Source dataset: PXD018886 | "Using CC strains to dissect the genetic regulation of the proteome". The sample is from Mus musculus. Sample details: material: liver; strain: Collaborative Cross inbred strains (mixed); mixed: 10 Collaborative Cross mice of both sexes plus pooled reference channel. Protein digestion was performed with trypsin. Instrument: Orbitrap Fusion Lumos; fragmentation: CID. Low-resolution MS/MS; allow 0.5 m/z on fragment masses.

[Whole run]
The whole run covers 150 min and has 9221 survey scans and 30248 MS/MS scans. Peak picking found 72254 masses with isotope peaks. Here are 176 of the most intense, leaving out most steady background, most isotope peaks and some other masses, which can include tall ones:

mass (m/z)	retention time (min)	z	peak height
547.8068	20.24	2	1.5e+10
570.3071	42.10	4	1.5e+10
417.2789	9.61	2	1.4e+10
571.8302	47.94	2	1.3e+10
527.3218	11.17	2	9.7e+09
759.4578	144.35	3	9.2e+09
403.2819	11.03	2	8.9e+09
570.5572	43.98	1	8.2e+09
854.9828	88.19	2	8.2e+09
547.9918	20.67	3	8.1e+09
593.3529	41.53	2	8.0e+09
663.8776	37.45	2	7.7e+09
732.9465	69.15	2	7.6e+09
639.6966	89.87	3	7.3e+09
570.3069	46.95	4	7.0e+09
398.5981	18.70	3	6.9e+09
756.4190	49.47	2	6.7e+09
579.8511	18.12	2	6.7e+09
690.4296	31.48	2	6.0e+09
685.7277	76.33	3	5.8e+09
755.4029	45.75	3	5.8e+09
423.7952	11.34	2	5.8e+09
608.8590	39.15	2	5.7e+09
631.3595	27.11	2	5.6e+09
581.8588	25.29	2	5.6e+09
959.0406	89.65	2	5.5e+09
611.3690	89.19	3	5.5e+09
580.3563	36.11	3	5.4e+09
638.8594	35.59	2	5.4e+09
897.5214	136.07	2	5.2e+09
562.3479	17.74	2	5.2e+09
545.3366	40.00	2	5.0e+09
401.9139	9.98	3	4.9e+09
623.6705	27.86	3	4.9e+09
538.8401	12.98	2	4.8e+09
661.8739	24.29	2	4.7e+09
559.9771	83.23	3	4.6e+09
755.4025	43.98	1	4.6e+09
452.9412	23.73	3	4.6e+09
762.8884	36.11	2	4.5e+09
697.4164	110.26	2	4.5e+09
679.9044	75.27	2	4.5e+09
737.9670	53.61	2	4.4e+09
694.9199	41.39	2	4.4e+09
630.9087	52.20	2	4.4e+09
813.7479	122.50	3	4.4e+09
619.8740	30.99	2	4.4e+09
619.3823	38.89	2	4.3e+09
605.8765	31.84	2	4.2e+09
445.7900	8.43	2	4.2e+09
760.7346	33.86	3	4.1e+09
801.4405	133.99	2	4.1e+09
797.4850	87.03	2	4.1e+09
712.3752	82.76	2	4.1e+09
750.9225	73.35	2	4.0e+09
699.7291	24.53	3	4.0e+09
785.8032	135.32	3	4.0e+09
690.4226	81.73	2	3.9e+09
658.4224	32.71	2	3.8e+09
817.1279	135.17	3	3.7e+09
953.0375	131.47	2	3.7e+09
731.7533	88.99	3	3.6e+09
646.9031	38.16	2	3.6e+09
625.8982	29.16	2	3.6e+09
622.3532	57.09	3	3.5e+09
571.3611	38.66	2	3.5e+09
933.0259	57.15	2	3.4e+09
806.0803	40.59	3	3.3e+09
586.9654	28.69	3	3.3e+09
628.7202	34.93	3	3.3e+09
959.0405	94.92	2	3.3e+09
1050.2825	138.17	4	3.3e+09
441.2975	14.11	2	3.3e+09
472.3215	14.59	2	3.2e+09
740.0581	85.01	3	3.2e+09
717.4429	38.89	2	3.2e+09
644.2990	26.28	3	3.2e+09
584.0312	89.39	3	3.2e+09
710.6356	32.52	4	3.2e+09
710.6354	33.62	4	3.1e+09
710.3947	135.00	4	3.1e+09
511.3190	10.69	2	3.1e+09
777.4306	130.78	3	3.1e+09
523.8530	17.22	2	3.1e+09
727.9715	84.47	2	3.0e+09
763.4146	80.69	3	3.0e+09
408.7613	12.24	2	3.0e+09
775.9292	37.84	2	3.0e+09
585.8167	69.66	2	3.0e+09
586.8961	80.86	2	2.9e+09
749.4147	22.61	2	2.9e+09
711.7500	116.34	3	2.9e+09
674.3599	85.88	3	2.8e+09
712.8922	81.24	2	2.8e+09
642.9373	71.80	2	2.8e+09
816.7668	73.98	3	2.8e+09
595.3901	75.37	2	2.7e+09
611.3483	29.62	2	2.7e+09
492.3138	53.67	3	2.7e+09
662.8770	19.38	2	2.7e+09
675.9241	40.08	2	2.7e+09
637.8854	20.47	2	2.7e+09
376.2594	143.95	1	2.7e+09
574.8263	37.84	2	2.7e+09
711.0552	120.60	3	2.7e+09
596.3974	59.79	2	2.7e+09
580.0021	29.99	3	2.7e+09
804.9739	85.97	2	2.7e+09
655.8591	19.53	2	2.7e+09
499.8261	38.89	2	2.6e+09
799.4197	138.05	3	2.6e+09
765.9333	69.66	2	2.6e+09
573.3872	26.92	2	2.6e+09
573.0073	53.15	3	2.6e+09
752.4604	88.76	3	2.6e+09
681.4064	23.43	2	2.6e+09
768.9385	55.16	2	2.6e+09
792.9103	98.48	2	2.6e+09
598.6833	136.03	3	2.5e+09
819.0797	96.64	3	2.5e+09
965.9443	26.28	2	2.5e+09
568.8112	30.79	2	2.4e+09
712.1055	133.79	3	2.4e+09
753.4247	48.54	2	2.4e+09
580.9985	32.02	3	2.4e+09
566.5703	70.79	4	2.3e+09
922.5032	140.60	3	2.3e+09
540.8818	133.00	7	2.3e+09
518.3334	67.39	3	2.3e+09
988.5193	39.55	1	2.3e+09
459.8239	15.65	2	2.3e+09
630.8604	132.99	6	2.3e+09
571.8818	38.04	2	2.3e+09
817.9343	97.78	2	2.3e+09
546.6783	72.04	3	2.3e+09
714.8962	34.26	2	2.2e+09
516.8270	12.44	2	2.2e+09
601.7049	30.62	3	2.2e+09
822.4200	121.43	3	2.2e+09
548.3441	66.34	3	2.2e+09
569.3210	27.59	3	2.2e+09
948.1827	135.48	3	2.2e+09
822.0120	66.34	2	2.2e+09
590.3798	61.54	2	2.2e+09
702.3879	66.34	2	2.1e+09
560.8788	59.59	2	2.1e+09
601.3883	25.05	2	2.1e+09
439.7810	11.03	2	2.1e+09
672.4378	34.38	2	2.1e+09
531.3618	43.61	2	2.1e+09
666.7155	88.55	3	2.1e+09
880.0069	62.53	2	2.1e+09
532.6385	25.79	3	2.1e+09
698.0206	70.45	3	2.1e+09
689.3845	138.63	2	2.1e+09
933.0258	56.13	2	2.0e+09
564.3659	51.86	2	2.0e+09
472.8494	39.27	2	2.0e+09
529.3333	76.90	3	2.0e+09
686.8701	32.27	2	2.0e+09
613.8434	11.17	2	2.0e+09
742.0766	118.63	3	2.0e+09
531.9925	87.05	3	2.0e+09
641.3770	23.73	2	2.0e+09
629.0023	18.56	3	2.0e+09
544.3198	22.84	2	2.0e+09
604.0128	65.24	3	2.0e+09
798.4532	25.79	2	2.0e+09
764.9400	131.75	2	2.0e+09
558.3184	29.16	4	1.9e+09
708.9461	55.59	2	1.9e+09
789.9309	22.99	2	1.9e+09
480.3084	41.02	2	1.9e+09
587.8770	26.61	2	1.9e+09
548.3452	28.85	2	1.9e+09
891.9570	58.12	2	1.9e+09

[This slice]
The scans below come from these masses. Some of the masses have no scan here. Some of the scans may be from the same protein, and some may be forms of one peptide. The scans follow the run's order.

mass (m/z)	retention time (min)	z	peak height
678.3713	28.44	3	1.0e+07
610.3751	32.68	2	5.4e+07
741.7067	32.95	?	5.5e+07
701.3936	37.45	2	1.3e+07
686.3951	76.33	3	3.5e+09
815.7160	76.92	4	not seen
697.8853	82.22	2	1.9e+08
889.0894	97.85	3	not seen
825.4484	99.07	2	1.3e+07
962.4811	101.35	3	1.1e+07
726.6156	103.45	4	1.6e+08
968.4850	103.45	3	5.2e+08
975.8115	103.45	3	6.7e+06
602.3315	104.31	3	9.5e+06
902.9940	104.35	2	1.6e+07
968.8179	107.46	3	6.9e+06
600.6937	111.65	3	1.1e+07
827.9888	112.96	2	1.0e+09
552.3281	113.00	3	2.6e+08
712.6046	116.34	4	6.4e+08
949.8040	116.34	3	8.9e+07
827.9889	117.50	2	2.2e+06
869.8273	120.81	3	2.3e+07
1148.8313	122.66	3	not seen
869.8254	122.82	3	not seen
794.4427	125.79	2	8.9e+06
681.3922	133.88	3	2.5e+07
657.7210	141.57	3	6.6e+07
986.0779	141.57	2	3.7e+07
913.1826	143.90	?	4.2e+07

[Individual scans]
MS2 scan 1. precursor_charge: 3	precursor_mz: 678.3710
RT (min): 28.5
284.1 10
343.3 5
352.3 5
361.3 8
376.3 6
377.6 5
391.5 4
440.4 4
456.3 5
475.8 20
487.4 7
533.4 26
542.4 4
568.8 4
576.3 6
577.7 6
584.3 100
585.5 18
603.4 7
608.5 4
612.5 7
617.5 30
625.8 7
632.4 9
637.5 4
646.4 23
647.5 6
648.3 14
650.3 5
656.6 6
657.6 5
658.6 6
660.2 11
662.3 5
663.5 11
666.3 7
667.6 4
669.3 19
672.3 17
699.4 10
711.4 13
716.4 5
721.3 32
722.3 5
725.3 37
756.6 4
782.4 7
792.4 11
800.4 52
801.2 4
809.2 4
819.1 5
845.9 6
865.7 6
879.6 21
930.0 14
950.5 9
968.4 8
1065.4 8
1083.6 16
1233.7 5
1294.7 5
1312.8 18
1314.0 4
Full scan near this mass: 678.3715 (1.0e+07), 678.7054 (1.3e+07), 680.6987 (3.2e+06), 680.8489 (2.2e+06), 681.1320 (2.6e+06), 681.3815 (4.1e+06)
Putative peptide: (tmt)-ILENTPADASAHPALQR
Probability: 0.99
Alternatives: none in contention
Peak labels: y4 (487.4) | y5 (584.3) | y6 (721.3) | y6^2 (361.3) | y7 (792.4) | y8 (879.6) | y8^2 (440.4) | y9 (950.5) | y9^2 (475.8) | y10 (1065.4) | y12 (1233.7) | y12^2 (617.5) | y16^2 (845.9) | b1 (343.3) | b2 (456.3) | b4 (699.4) | b5 (800.4) | b8 (1083.6) | b8^2 (542.4) | b11 (1312.8) | b16^2 (930.0) | b5-H2O (782.4) | b11-H2O (1294.7) | y10^2 or b8-H2O^2 (533.4) | b11-H2O^2 or b11-NH3^2 (648.3) | b12^2 or y14^2 (725.3) | p-H2O^3 (672.3) | y6 13C (722.3) | b5 13C (801.2)

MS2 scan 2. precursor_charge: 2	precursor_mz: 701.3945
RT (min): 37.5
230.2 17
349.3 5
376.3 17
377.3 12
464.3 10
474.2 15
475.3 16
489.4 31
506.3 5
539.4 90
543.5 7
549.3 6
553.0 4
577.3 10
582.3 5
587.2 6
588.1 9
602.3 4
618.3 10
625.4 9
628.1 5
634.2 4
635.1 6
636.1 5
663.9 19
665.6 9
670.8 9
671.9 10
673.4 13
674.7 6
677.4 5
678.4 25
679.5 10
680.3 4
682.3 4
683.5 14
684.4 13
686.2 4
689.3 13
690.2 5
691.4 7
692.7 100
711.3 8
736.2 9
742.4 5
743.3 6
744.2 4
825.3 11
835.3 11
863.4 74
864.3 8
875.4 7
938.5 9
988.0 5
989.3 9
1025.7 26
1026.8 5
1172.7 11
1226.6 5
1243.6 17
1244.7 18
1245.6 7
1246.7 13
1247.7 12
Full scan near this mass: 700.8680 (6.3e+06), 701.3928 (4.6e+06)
Putative peptide: (tmt)-FSLNGDYK(tmt)
Probability: 0.99
Alternatives: none in contention
Peak labels: y1 (376.3) | y2 (539.4) | y4 (711.3) | y5 (825.3) | y6 (938.5) | y7 (1025.7) | b1 (377.3) | b2 (464.3) | b3 (577.3) | b4 (691.4) | b6 (863.4) | b4-H2O (673.4) | a1 (349.3) | a3 (549.3) | p-H2O^2 (692.7) | b6 13C (864.3) | y7 13C (1026.8)

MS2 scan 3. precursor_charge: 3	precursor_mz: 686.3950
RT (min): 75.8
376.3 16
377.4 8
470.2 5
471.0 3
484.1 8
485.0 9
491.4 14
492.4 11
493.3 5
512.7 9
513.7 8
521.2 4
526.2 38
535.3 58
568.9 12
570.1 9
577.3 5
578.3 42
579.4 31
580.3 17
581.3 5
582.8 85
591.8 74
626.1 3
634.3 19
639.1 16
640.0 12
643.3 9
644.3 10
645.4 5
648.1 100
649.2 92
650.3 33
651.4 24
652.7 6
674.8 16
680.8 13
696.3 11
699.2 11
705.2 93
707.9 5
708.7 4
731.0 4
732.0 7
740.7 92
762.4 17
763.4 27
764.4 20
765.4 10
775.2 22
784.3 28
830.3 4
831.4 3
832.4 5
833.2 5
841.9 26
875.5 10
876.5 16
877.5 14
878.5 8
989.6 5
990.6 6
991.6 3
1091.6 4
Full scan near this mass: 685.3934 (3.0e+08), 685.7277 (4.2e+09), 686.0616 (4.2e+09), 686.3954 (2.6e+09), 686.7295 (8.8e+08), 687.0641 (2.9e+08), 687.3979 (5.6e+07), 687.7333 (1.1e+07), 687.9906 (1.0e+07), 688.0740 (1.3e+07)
Putative peptide: none found

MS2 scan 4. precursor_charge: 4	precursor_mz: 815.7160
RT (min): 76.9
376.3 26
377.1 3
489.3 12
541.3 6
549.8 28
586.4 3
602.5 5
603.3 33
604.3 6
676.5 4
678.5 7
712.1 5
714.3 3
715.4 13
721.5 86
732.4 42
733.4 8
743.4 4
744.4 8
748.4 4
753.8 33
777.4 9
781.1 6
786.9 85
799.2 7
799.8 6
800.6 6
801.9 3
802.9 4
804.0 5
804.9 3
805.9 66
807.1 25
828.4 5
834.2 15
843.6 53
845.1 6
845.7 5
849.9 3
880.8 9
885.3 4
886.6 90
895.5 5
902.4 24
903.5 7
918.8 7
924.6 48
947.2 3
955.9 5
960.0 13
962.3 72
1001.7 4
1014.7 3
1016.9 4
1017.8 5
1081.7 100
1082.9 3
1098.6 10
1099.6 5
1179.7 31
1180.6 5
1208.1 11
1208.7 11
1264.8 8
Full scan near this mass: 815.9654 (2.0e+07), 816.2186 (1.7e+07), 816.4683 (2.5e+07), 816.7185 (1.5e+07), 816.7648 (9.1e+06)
Putative peptide: (tmt)-GK(tmt)VK(tmt)EFYSYENEPVGIENLK(tmt)
Probability: 0.99
Alternatives: none in contention
Peak labels: y1 (376.3) | y2 (489.3) | y3 (603.3) | y4 (732.4) | y6 (902.4) | y8 (1098.6) | y8^2 (549.8) | b3 (743.4) | b9^2 (895.5) | b10^2 (960.0) | b11^2 (1016.9) | b12^2 (1081.7) | b12^3 (721.5) | b13^3 (753.8) | b14^2 (1179.7) | b14^3 (786.9) | b15^2 (1208.1) | b15^3 (805.9) | b16^2 (1264.8) | b16^3 (843.6) | b17^3 (886.6) | b18^3 (924.6) | b19^3 (962.3) | y4-H2O (714.3) | y5-NH3 (828.4) | y3 13C (604.3) | y4 13C (733.4) | y6 13C (903.5) | y8 13C (1099.6)

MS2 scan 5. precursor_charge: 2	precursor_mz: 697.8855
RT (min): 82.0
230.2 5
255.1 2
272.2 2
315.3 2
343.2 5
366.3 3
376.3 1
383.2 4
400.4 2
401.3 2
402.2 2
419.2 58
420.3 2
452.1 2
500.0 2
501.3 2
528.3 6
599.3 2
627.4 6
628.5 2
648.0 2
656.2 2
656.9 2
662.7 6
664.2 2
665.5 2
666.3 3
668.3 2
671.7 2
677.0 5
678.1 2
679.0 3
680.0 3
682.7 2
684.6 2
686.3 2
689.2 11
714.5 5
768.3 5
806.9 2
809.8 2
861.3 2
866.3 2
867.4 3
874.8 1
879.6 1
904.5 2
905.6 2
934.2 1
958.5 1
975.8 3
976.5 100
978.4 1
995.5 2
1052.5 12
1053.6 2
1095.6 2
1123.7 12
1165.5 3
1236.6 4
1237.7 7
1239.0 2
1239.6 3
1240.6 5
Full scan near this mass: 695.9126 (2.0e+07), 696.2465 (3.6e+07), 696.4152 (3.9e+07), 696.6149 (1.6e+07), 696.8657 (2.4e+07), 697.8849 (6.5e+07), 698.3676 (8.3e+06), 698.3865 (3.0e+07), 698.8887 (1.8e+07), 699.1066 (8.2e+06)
Putative peptide: (tmt)-LGQVSFDFPR
Probability: 0.99
Alternatives: none in contention
Peak labels: y2 (272.2) | y3 (419.2) | y6 (768.3) | y7 (867.4) | y8 (995.5) | y9 (1052.5) | b1 (343.2) | b2 (400.4) | b3 (528.3) | b4 (627.4) | b5 (714.5) | b7 (976.5) | b8 (1123.7) | y2-NH3 (255.1) | y5-NH3 (664.2) | b2-NH3 (383.2) | a1 (315.3) | a4 (599.3) | p-H2O^2 (689.2) | y3 13C (420.3) | b4 13C (628.5) | y9 13C (1053.6)

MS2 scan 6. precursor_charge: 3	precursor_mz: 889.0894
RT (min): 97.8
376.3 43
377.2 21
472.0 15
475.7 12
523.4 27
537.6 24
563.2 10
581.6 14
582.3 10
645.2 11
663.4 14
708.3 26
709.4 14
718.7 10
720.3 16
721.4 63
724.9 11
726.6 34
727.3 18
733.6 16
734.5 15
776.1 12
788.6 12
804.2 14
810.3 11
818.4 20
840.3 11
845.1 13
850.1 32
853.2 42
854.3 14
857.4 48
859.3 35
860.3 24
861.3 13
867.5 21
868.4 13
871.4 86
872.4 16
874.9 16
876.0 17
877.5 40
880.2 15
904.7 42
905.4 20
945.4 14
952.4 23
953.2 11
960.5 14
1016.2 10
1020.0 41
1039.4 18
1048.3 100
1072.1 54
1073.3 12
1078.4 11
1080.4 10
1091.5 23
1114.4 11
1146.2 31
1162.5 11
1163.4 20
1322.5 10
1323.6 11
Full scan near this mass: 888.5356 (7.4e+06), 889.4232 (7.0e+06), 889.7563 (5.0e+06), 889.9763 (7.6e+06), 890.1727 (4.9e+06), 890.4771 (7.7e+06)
Putative peptide: (tmt)-GMSQLITMAC(cam)GSC(cam)SNEN(deam)AFK(tmt)
Probability: 0.55
Alternatives: (tmt)-GMSQLITMAC(cam)GSC(cam)SN(deam)ENAFK(tmt) [0.45]
Peak labels (best match): y1 (376.3) | y2 (523.4) | y6 (952.4) | y7 (1039.4) | y13^2 (853.2) | b8 (1091.5) | b10 (1322.5) | b14^2 (857.4) | b18^2 (1072.1) | b12-H2O^2 (724.9) | b15-H2O^2 (905.4) | b7 or y15^2 (960.5) | y6 13C (953.2)

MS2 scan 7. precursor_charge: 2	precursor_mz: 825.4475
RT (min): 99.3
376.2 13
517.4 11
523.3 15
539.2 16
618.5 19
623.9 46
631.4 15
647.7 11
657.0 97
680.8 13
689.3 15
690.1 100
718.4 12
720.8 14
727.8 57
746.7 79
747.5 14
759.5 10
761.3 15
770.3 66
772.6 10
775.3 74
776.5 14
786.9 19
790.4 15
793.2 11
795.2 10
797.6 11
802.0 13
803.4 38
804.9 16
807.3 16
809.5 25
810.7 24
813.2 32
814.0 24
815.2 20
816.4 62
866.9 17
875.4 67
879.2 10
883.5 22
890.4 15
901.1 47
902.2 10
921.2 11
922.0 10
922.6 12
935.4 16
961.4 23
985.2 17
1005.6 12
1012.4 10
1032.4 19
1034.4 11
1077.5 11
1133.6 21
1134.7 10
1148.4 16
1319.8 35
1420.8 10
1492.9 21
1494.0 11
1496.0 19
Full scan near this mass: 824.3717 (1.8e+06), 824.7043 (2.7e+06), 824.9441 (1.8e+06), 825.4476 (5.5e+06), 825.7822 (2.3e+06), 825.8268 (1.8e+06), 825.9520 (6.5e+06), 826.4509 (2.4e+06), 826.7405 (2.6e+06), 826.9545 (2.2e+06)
Putative peptide: (tmt)-TWTAADMAALITR
Probability: 0.99
Alternatives: none in contention
Peak labels: y7 (775.3) | y8 (890.4) | y9 (961.4) | y10 (1032.4) | y11 (1133.6) | y12 (1319.8) | b2 (517.4) | b3 (618.5) | b4 (689.3) | b6 (875.4) | b8 (1077.5) | b9 (1148.4) | p-H2O^2 (816.4) | y11 13C (1134.7)

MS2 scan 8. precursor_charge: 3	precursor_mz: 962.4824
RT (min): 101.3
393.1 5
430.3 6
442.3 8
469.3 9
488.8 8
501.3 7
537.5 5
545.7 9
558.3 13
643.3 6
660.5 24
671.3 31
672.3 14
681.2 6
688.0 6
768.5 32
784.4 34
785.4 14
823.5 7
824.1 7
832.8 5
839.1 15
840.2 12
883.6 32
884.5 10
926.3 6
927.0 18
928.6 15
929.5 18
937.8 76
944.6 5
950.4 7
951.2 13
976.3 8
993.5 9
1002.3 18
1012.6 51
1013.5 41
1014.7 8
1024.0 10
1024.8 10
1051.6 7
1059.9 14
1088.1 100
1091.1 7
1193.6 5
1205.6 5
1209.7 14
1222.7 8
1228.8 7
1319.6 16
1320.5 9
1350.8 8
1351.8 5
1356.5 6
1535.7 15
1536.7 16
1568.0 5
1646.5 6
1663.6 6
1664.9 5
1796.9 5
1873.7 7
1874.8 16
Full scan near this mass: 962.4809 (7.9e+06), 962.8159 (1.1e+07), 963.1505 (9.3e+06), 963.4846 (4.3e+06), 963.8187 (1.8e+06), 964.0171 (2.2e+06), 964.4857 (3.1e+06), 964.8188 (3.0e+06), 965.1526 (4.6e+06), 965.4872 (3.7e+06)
Putative peptide: (tmt)-TVAGIIVEPIQSEGGDNHASD(-h2o)DFFR
Probability: 0.35
Alternatives: (tmt)-TVAGIIVEPIQSEGGDNHASDD(-h2o)FFR [0.35]; (tmt)-TVAGIIVEPIQSEGGDNHAS(-h2o)DDFFR [0.15]
Peak labels (best match): y3 (469.3) | y5 (681.2) | y7 (839.1) | y8 (976.3) | y8^2 (488.8) | y9^2 (545.7) | y10 (1205.6) | y12 (1319.6) | y12^2 (660.5) | y14 (1535.7) | y14^2 (768.5) | y15 (1663.6) | y17 (1873.7) | y17^2 (937.8) | y18^2 (1002.3) | y19^2 (1051.6) | y23^2 (1228.8) | b2 (430.3) | b3 (501.3) | b4 (558.3) | b5 (671.3) | b6 (784.4) | b7 (883.6) | b7^2 (442.3) | b8 (1012.6) | b10 (1222.7) | b11 (1350.8) | b18^2 (1024.0) | b19^2 (1059.9) | b24^2 (1356.5) | y15-NH3 (1646.5) | y15-H2O^2 (823.5) | y17-H2O^2 (928.6) | b5 13C (672.3) | b6 13C (785.4) | b7 13C (884.5) | b8 13C (1013.5) | y12 13C (1320.5) | b11 13C (1351.8) | y14 13C (1536.7)

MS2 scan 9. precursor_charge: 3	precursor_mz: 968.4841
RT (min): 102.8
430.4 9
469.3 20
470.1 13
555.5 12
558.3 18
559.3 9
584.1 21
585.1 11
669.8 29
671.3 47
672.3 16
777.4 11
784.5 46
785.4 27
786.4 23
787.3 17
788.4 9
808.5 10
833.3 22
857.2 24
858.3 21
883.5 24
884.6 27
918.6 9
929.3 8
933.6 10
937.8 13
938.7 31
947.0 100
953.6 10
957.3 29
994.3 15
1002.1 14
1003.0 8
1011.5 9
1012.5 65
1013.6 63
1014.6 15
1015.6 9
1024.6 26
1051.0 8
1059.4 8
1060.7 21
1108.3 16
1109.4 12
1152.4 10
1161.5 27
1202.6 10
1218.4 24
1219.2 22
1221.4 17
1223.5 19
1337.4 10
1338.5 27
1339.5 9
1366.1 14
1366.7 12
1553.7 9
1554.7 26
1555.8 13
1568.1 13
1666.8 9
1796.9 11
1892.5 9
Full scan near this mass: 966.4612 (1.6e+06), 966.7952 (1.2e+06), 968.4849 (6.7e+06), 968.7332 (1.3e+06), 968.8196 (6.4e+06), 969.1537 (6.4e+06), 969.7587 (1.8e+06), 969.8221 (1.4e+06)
Putative peptide: (tmt)-TVAGIIVEPIQSEGGDNHASDDFFR
Probability: 0.99
Alternatives: none in contention
Peak labels: y3 (469.3) | y4 (584.1) | y7 (857.2) | y8 (994.3) | y9 (1108.3) | y10 (1223.5) | y12 (1337.4) | y12^2 (669.8) | y14 (1553.7) | y14^2 (777.4) | y19^2 (1060.7) | b2 (430.4) | b4 (558.3) | b5 (671.3) | b6 (784.5) | b7 (883.5) | b8 (1012.5) | b19^2 (1059.4) | b22^2 (1218.4) | b5 13C (672.3) | b6 13C (785.4) | y9 13C (1109.4)

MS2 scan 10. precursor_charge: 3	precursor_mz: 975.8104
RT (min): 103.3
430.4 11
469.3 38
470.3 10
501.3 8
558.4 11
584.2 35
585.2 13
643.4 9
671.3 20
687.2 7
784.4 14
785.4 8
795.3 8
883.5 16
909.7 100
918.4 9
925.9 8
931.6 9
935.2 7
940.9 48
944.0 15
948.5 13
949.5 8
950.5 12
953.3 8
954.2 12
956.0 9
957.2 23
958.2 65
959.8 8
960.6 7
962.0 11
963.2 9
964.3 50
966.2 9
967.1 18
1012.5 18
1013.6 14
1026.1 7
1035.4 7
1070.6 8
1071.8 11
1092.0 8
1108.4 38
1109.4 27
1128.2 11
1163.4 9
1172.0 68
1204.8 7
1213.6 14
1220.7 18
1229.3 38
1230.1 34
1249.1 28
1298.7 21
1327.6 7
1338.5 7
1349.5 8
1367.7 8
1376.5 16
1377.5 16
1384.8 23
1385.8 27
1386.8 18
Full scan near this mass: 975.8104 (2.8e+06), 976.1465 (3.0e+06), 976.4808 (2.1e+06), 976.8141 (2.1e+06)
Against scan 9, this peptide measures about 21.98 Da heavier. Recurring here: that scan's b4, b5, b6, b7, b8, y3, y4 and y9. Moved by the same mass, divided by the ion's charge: that scan's b19^2 to 1070.6, b22^2 to 1229.3, y19^2 to 1071.8.
Putative peptide: (tmt)-TVAGIIVEPIQSEGGDNHASDDFFR with a sodium ion in place of a proton (+21.982 Da); the site is not settled
Probability: 0.90
Alternatives: none in contention
Peak labels: y3 (469.3) | y4 (584.2) | y9 (1108.4) | y17^2 (957.2) | y19^2 (1071.8) | y20^2 (1128.2) | b2 (430.4) | b3 (501.3) | b4 (558.4) | b5 (671.3) | b6 (784.4) | b7 (883.5) | b8 (1012.5) | b13^2 (795.3) | b16^2 (909.7) | b18^2 (1035.4) | b19^2 (1070.6) | b21^2 (1172.0) | b22^2 (1229.3) | b24^2 (1376.5) | y17-H2O^2 (948.5) | b18-H2O^2 (1026.1) | y3 13C (470.3) | y4 13C (585.2) | b6 13C (785.4) | b8 13C (1013.6) | y9 13C (1109.4)

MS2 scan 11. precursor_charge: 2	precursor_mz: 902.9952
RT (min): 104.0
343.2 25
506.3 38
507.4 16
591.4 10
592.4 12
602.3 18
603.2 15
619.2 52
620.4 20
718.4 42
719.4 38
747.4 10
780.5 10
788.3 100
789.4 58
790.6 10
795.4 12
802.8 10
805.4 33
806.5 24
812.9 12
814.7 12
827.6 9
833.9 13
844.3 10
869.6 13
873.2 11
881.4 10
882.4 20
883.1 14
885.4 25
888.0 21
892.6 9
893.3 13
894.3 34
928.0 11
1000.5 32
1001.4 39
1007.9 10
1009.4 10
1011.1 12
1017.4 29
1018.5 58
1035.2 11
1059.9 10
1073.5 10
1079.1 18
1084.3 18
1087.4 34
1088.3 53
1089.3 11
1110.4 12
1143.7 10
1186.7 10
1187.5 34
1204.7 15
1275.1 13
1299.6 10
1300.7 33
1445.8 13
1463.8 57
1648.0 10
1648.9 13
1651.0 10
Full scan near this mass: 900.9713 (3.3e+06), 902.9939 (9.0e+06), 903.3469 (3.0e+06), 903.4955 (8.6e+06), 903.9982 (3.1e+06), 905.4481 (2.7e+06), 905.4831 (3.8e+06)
Putative peptide: (tmt)-LYLVSPDGEIQWR
Probability: 0.99
Alternatives: none in contention
Peak labels: y4 (602.3) | y6 (788.3) | y8 (1000.5) | y9 (1087.4) | y10 (1186.7) | y11 (1299.6) | b1 (343.2) | b2 (506.3) | b3 (619.2) | b4 (718.4) | b5 (805.4) | b7 (1017.4) | y7-H2O (885.4) | a3 (591.4) | p-H2O^2 (894.3) | b2 13C (507.4) | b3 13C (620.4) | y6 13C (789.4)

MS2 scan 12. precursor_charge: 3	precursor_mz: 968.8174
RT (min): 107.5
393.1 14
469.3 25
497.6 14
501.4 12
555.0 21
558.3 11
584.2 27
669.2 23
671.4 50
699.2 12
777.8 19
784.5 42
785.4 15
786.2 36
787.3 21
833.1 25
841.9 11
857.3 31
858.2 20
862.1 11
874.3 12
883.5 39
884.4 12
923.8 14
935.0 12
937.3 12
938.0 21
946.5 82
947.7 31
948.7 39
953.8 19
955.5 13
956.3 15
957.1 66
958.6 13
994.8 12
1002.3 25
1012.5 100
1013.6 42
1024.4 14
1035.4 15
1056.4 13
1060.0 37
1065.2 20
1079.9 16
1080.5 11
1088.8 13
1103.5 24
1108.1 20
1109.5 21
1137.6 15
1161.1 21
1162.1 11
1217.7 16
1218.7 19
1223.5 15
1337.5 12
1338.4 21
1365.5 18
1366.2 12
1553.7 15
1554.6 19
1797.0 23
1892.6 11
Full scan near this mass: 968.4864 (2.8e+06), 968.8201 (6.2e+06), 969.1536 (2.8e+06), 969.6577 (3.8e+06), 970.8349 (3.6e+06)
Compared with scan 9, this peptide measures about 1.00 Da heavier. Recurring here: scan 9's b22^2, y3, y4, y7, y10, y12, y14 and y14^2.
Putative peptide: (tmt)-TVAGIIVEPIQ(deam)SEGGDNHASDDFFR
Probability: 0.65
Alternatives: (tmt)-TVAGIIVEPIQSEGGDN(deam)HASDDFFR [0.05]; (tmt)-TVAGIIVEPIQSEGGDNHASDDFFR picked at isotope +1 [0.05]; another sequence or form [0.25]
Peak labels (best match): y3 (469.3) | y4 (584.2) | y5 (699.2) | y6 (786.2) | y7 (857.3) | y8^2 (497.6) | y10 (1223.5) | y12 (1337.5) | y12^2 (669.2) | y14 (1553.7) | y14^2 (777.8) | y17 (1892.6) | b4 (558.3) | b5 (671.4) | b7 (883.5) | b8 (1012.5) | b16 (1797.0) | b17^2 (956.3) | b18^2 (1024.4) | b19^2 (1060.0) | b20^2 (1103.5) | b21^2 (1161.1) | b22^2 (1218.7) | b24^2 (1365.5) | y17-H2O^2 (938.0) | b13^2 or b6 (784.5) | y15^2 or b15^2 (841.9) | y6 13C (787.3) | y7 13C (858.2) | b7 13C (884.4) | b8 13C (1013.6)

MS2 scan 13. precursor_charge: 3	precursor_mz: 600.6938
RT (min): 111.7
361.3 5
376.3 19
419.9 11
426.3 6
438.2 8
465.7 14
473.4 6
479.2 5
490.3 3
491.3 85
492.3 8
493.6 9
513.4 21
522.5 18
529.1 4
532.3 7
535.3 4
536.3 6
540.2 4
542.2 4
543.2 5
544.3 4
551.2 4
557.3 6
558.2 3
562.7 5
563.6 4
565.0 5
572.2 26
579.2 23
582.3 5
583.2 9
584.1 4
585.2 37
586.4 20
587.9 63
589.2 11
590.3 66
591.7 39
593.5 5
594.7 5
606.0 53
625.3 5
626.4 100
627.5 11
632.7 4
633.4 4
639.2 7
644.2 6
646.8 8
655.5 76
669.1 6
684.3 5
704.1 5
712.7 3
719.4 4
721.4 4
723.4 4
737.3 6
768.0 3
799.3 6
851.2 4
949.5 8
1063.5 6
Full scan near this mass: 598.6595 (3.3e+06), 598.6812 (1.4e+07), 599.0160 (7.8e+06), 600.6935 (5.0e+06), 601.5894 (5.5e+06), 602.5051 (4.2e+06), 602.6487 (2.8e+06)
Putative peptide: (tmt)-LGILPPENFVDK(tmt)
Probability: 0.99
Alternatives: none in contention
Peak labels: y1 (376.3) | y2 (491.3) | y3 (590.3) | y4 (737.3) | y8^2 (587.9) | b3 (513.4) | b4 (626.4) | b5 (723.4) | b7 (949.5) | b8 (1063.5) | b8^2 (532.3) | b9^2 (606.0) | b10^2 (655.5) | y4-H2O (719.4) | y8-NH3^2 or y8-H2O^2 (579.2) | y2 13C (492.3) | b4 13C (627.5)

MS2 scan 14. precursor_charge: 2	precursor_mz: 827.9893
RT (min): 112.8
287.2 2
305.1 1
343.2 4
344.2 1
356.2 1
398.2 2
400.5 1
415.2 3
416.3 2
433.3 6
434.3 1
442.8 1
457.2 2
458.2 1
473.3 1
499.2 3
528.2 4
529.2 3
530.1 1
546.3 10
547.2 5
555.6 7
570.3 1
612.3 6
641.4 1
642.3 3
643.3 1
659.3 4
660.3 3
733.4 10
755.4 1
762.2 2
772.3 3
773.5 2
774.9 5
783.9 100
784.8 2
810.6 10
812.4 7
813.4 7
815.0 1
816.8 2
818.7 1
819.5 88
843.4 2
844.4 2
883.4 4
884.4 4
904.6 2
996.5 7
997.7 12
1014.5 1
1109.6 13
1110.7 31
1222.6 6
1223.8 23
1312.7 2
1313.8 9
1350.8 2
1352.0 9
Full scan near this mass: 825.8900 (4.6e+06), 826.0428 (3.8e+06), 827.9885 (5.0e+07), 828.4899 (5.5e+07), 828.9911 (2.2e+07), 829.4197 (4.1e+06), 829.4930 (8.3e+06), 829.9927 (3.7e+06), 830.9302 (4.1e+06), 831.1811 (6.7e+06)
Putative peptide: (tmt)-GLGEC(cam)HLLLGK(tmt)
Probability: 0.99
Alternatives: none in contention
Peak labels: y2 (433.3) | y3 (546.3) | y4 (659.3) | y5 (772.3) | b6 (883.4) | b7 (996.5) | b8 (1109.6) | b9 (1222.6) | y2-H2O (415.2) | y3-H2O (528.2) | y4-NH3 (642.3) | y2 13C (434.3) | y3 13C (547.2) | y4-NH3 13C (643.3)

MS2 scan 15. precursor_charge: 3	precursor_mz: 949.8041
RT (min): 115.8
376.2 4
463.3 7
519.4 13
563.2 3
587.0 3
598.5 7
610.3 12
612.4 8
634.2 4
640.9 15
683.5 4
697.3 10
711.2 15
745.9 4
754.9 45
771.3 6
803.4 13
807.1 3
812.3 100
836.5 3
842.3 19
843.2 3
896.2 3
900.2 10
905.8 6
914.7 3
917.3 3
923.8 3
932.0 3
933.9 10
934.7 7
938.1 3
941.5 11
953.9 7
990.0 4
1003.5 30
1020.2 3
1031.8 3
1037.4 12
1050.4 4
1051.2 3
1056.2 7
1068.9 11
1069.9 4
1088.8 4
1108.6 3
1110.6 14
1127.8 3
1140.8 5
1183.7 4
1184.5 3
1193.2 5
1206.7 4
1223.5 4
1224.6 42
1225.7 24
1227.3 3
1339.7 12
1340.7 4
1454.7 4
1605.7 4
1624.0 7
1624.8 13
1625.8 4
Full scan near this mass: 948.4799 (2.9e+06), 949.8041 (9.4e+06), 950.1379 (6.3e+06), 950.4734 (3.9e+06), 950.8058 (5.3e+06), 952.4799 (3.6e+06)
Putative peptide: (tmt)-FWAHEHWGLDDPADVMTFSK(tmt)
Probability: 0.99
Alternatives: none in contention
Peak labels: y1 (376.2) | y2 (463.3) | y3 (610.3) | y4 (711.2) | y5 (842.3) | y6 (941.5) | y9 (1224.6) | y10 (1339.7) | y11 (1454.7) | y13 (1624.8) | y14^2 (905.8) | b2 (563.2) | b3 (634.2) | b4 (771.3) | b5 (900.2) | b6 (1037.4) | b6^2 (519.4) | b7 (1223.5) | b7^2 (612.4) | b8^2 (640.9) | b9^2 (697.3) | b10^2 (754.9) | b11^2 (812.3) | b14^2 (953.9) | b15^2 (1003.5) | b16^2 (1068.9) | b18^2 (1193.2) | y9-H2O (1206.7) | b11-H2O (1605.7) | b11-H2O^2 (803.4) | b17-H2O^2 or y8-NH3 (1110.6) | y5 13C (843.2) | y9 13C (1225.7) | y10 13C (1340.7) | y13 13C (1625.8)

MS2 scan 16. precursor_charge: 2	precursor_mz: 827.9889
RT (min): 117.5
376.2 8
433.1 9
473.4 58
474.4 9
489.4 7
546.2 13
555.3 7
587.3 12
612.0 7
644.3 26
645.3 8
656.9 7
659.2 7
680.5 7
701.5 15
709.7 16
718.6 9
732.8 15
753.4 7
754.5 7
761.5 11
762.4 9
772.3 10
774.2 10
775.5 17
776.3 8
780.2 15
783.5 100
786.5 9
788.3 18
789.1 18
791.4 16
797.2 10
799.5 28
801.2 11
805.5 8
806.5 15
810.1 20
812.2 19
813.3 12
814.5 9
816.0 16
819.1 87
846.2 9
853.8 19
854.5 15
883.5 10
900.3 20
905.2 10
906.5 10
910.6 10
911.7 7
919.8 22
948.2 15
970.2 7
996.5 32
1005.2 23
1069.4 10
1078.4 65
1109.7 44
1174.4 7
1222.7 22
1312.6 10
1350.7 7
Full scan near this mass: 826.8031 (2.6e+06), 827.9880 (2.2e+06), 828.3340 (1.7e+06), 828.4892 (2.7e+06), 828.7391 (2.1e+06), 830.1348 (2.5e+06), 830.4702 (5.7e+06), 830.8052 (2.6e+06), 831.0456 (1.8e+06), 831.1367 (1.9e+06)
The same precursor as scan 14, but 5 min later. The peaks in common include that scan's b6, b7, b8, b9 and y3.
Putative peptide: (tmt)-GLGEC(cam)HLLLGK(tmt)
Probability: 0.95
Alternatives: none in contention
Peak labels: y1 (376.2) | y3 (546.2) | b6 (883.5) | b7 (996.5) | b8 (1109.7) | b8^2 (555.3) | b9 (1222.7) | b9^2 (612.0) | y5-H2O (754.5) | y10-H2O (1350.7) | p-H2O^2 (819.1)

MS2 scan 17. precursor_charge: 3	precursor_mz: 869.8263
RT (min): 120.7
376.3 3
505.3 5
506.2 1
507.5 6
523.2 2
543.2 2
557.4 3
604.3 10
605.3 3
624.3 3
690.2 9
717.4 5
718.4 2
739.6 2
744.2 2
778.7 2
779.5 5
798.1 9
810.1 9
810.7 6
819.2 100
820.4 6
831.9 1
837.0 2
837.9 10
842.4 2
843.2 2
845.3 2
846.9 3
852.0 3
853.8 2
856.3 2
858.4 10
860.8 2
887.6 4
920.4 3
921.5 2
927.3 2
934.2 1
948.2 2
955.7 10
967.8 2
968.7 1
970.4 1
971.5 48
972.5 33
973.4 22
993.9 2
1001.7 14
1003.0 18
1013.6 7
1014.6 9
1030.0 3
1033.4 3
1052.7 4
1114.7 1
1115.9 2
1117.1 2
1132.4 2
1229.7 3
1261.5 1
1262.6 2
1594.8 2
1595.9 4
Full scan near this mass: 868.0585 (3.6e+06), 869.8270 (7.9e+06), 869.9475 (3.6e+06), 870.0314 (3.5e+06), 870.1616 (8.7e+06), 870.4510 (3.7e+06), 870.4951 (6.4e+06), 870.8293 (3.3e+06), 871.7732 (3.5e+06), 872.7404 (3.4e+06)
Putative peptide: (tmt)-DLLTGEIPPNVDTPAQIVEK(tmt)
Probability: 0.99
Alternatives: none in contention
Peak labels: y1 (376.3) | y2 (505.3) | y3 (604.3) | y4 (717.4) | y7 (1013.6) | y7^2 (507.5) | y9 (1229.7) | y13^2 (819.2) | b6 (858.4) | b7 (971.5) | b11^2 (690.2) | b13 (1594.8) | b13^2 (798.1) | b14^2 (846.9) | b17^2 (1003.0) | y13-H2O^2 (810.1) | a3 (543.2) | b14-H2O^2 or b14-NH3^2 (837.9) | y2 13C (506.2) | y3 13C (605.3) | y4 13C (718.4) | b7 13C (972.5)

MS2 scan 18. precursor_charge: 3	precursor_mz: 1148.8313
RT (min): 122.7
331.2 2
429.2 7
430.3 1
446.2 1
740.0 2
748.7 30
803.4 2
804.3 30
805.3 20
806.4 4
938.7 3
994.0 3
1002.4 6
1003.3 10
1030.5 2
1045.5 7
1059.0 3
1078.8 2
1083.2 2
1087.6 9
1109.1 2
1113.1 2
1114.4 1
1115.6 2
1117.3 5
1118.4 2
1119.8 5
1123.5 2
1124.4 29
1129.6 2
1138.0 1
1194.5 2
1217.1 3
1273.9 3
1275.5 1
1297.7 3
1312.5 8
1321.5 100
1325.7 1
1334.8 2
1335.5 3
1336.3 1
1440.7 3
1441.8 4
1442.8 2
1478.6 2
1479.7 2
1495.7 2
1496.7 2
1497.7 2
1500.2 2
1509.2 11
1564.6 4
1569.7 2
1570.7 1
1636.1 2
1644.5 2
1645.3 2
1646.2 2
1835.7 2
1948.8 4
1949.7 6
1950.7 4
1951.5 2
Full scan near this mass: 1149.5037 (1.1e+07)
Putative peptide: no peptide assigned

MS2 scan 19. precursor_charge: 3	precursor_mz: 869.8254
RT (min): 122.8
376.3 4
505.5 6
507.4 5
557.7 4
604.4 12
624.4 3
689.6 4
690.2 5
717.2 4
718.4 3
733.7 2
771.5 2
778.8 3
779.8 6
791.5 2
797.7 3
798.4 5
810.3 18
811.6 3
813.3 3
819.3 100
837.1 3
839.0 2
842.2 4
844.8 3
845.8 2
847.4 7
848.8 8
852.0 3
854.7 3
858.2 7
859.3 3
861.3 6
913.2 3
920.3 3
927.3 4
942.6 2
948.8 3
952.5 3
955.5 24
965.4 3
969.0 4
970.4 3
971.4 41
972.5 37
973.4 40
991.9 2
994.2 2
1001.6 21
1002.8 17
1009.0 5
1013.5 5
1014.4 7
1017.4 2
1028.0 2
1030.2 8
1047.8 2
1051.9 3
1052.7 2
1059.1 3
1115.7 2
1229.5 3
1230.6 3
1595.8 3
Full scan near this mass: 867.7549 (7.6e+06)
Same precursor as scan 17, but 2 min later. Recurring here: that scan's b7, b17^2, y1, y3, y7, y9 and y13^2.
Putative peptide: (tmt)-DLLTGEIPPNVDTPAQIVEK(tmt)
Probability: 0.99
Alternatives: none in contention
Peak labels: y1 (376.3) | y3 (604.4) | y7 (1013.5) | y9 (1229.5) | y13^2 (819.3) | b7 (971.4) | b17^2 (1002.8) | b18^2 (1051.9) | y13-H2O^2 or y13-NH3^2 (810.3) | y9 13C (1230.6)

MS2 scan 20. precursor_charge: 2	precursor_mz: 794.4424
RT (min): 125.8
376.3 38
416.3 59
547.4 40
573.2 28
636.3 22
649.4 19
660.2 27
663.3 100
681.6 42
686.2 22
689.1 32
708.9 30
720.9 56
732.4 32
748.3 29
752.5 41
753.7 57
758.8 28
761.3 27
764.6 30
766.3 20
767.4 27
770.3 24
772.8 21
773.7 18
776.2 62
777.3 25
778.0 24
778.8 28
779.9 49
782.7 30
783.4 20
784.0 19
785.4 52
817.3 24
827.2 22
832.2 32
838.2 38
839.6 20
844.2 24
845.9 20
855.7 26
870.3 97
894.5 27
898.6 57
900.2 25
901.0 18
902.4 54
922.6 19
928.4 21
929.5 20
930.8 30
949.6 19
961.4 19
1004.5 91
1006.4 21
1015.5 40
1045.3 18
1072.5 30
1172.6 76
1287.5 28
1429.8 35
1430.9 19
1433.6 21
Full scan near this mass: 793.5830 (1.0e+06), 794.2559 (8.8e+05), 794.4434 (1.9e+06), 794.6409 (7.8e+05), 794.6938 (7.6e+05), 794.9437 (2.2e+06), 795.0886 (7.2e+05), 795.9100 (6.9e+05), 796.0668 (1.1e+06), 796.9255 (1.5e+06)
Putative peptide: (tmt)-ADMIELLGPRPF
Probability: 0.99
Alternatives: none in contention
Peak labels: y5 (573.2) | y6 (686.2) | y8 (928.4) | y10 (1172.6) | y11 (1287.5) | b2 (416.3) | b3 (547.4) | b4 (660.2) | b6 (902.4) | b7 (1015.5) | b8 (1072.5) | a5 (761.3) | p-H2O^2 (785.4)

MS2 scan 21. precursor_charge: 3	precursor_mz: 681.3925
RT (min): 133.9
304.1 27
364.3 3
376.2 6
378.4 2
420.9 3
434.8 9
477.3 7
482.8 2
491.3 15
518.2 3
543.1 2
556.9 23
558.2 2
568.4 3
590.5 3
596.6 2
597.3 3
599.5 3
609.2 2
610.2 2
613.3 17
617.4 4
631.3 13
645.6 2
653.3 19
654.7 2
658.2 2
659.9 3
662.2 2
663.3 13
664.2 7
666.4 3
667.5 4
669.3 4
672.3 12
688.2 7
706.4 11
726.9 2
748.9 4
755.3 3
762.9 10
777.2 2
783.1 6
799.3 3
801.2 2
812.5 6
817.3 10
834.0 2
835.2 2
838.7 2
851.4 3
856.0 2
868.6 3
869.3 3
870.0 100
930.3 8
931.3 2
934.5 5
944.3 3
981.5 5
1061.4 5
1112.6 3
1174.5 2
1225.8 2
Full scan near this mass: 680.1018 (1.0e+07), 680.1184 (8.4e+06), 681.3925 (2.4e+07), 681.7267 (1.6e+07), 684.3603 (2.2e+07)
Putative peptide: (tmt)-RQQLLLMLEGLVDER
Probability: 0.99
Alternatives: none in contention
Peak labels: y2 (304.1) | y4 (518.2) | y5 (631.3) | y6 (688.2) | y7 (817.3) | y8 (930.3) | y9 (1061.4) | y10 (1174.5) | b4 (755.3) | b5 (868.6) | b5^2 (434.8) | b6 (981.5) | b6^2 (491.3) | b7 (1112.6) | b7^2 (556.9) | b8^2 (613.3) | b10^2 (706.4) | b11^2 (762.9) | b12^2 (812.5) | b13^2 (870.0) | b14^2 (934.5) | y7-H2O (799.3) | b5-NH3 (851.4) | y8 13C (931.3)

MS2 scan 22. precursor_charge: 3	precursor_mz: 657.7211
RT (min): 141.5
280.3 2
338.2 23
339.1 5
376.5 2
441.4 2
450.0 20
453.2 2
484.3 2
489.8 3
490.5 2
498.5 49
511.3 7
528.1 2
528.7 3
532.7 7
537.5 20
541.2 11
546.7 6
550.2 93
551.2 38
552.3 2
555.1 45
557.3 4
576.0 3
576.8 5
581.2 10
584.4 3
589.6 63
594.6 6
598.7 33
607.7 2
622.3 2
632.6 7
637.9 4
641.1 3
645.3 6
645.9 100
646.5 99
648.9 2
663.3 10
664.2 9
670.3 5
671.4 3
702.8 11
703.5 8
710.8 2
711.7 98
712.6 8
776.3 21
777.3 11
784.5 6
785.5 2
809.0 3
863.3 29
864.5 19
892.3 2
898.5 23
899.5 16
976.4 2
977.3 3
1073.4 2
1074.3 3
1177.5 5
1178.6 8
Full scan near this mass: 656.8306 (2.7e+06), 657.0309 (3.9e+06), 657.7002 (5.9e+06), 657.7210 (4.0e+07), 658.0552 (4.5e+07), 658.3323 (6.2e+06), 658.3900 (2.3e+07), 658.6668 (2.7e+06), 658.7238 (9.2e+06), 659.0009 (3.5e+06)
Putative peptide: (tmt)-LTLLNNPLSIIPDYR
Probability: 0.99
Alternatives: none in contention
Peak labels: y2 (338.2) | y3 (453.2) | y4 (550.2) | y5 (663.3) | y6 (776.3) | y7 (863.3) | y8 (976.4) | y9 (1073.4) | y9^2 (537.5) | b3 (557.3) | b4 (670.3) | b5 (784.5) | b6 (898.5) | b6^2 (450.0) | b7^2 (498.5) | b8^2 (555.1) | b9^2 (598.7) | b11^2 (711.7) | y5-H2O (645.3) | b9-NH3 (1178.6) | b9-H2O^2 (589.6) | b10-H2O^2 (645.9) | b11-H2O^2 or b11-NH3^2 (702.8) | y4 13C (551.2) | b4 13C (671.4) | y6 13C (777.3) | b5 13C (785.5) | y7 13C (864.5) | b6 13C (899.5)

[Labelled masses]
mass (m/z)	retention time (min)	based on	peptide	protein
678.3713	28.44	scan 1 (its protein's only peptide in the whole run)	(tmt)-ILENTPADASAHPALQR	Arhgef37 (rests on one peptide)
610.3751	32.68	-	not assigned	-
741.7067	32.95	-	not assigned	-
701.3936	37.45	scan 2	(tmt)-FSLNGDYK(tmt)	Trim56
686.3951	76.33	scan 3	not assigned	-
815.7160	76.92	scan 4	(tmt)-GK(tmt)VK(tmt)EFYSYENEPVGIENLK(tmt)	Mttp
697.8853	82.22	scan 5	(tmt)-LGQVSFDFPR	Afg3l1
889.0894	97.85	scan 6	(tmt)-GMSQLITMAC(cam)GSC(cam)SNEN(deam)AFK(tmt) (site uncertain)	Abat
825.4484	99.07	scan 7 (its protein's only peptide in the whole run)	(tmt)-TWTAADMAALITR	a variant or close relative of H2-K1 (rests on one peptide)
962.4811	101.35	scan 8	(tmt)-TVAGIIVEPIQSEGGDNHASD(-h2o)DFFR (site uncertain)	Abat
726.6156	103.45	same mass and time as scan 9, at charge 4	(tmt)-TVAGIIVEPIQSEGGDNHASDDFFR	Abat
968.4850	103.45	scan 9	(tmt)-TVAGIIVEPIQSEGGDNHASDDFFR	Abat
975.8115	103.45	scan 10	(tmt)-TVAGIIVEPIQSEGGDNHASDDFFR + a sodium ion in place of a proton (+21.982 Da) (site open)	Abat
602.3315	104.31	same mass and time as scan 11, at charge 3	(tmt)-LYLVSPDGEIQWR	Trim56
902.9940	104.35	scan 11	(tmt)-LYLVSPDGEIQWR	Trim56
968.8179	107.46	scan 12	(tmt)-TVAGIIVEPIQ(deam)SEGGDNHASDDFFR (uncertain)	Abat, if the peptide is right
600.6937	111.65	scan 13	(tmt)-LGILPPENFVDK(tmt)	Abat
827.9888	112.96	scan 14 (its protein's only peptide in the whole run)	(tmt)-GLGEC(cam)HLLLGK(tmt)	Skic3 (rests on one peptide)
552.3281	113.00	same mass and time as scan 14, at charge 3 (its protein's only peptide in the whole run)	(tmt)-GLGEC(cam)HLLLGK(tmt)	Skic3 (rests on one peptide)
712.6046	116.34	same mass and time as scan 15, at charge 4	(tmt)-FWAHEHWGLDDPADVMTFSK(tmt)	Abat
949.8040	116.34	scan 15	(tmt)-FWAHEHWGLDDPADVMTFSK(tmt)	Abat
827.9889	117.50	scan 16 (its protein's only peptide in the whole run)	(tmt)-GLGEC(cam)HLLLGK(tmt)	Skic3 (rests on one peptide)
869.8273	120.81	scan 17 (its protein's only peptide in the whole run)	(tmt)-DLLTGEIPPNVDTPAQIVEK(tmt)	Sec16b (rests on one peptide)
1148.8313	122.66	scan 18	not assigned	-
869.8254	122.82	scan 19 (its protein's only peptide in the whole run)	(tmt)-DLLTGEIPPNVDTPAQIVEK(tmt)	Sec16b (rests on one peptide)
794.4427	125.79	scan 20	(tmt)-ADMIELLGPRPF	Afg3l1
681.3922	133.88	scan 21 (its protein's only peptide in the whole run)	(tmt)-RQQLLLMLEGLVDER	Pde4dip (rests on one peptide)
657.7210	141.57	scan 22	(tmt)-LTLLNNPLSIIPDYR	Nisch
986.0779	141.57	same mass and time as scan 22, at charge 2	(tmt)-LTLLNNPLSIIPDYR	Nisch
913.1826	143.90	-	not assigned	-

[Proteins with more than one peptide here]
- Scans 2 and 11: 2 peptides of E3 ubiquitin-protein ligase TRIM56 (Trim56, Q80VI1). These scans cover residues 513-520 and 549-561 of its 734 residues.
- Scans 5 and 20: 2 peptides of Mitochondrial inner membrane m-AAA protease component AFG3L1 (Afg3l1, Q920A7). These scans cover residues 662-671 and 731-742 of its 789 residues.
- Scans 6, 8, 9, 10, 13 and 15: 4 peptides of 4-aminobutyrate aminotransferase, mitochondrial (Abat, P61922). These scans cover residues 131-142, 154-173, 286-310 and 338-357 of its 500 residues. Scan 12 may belong here too.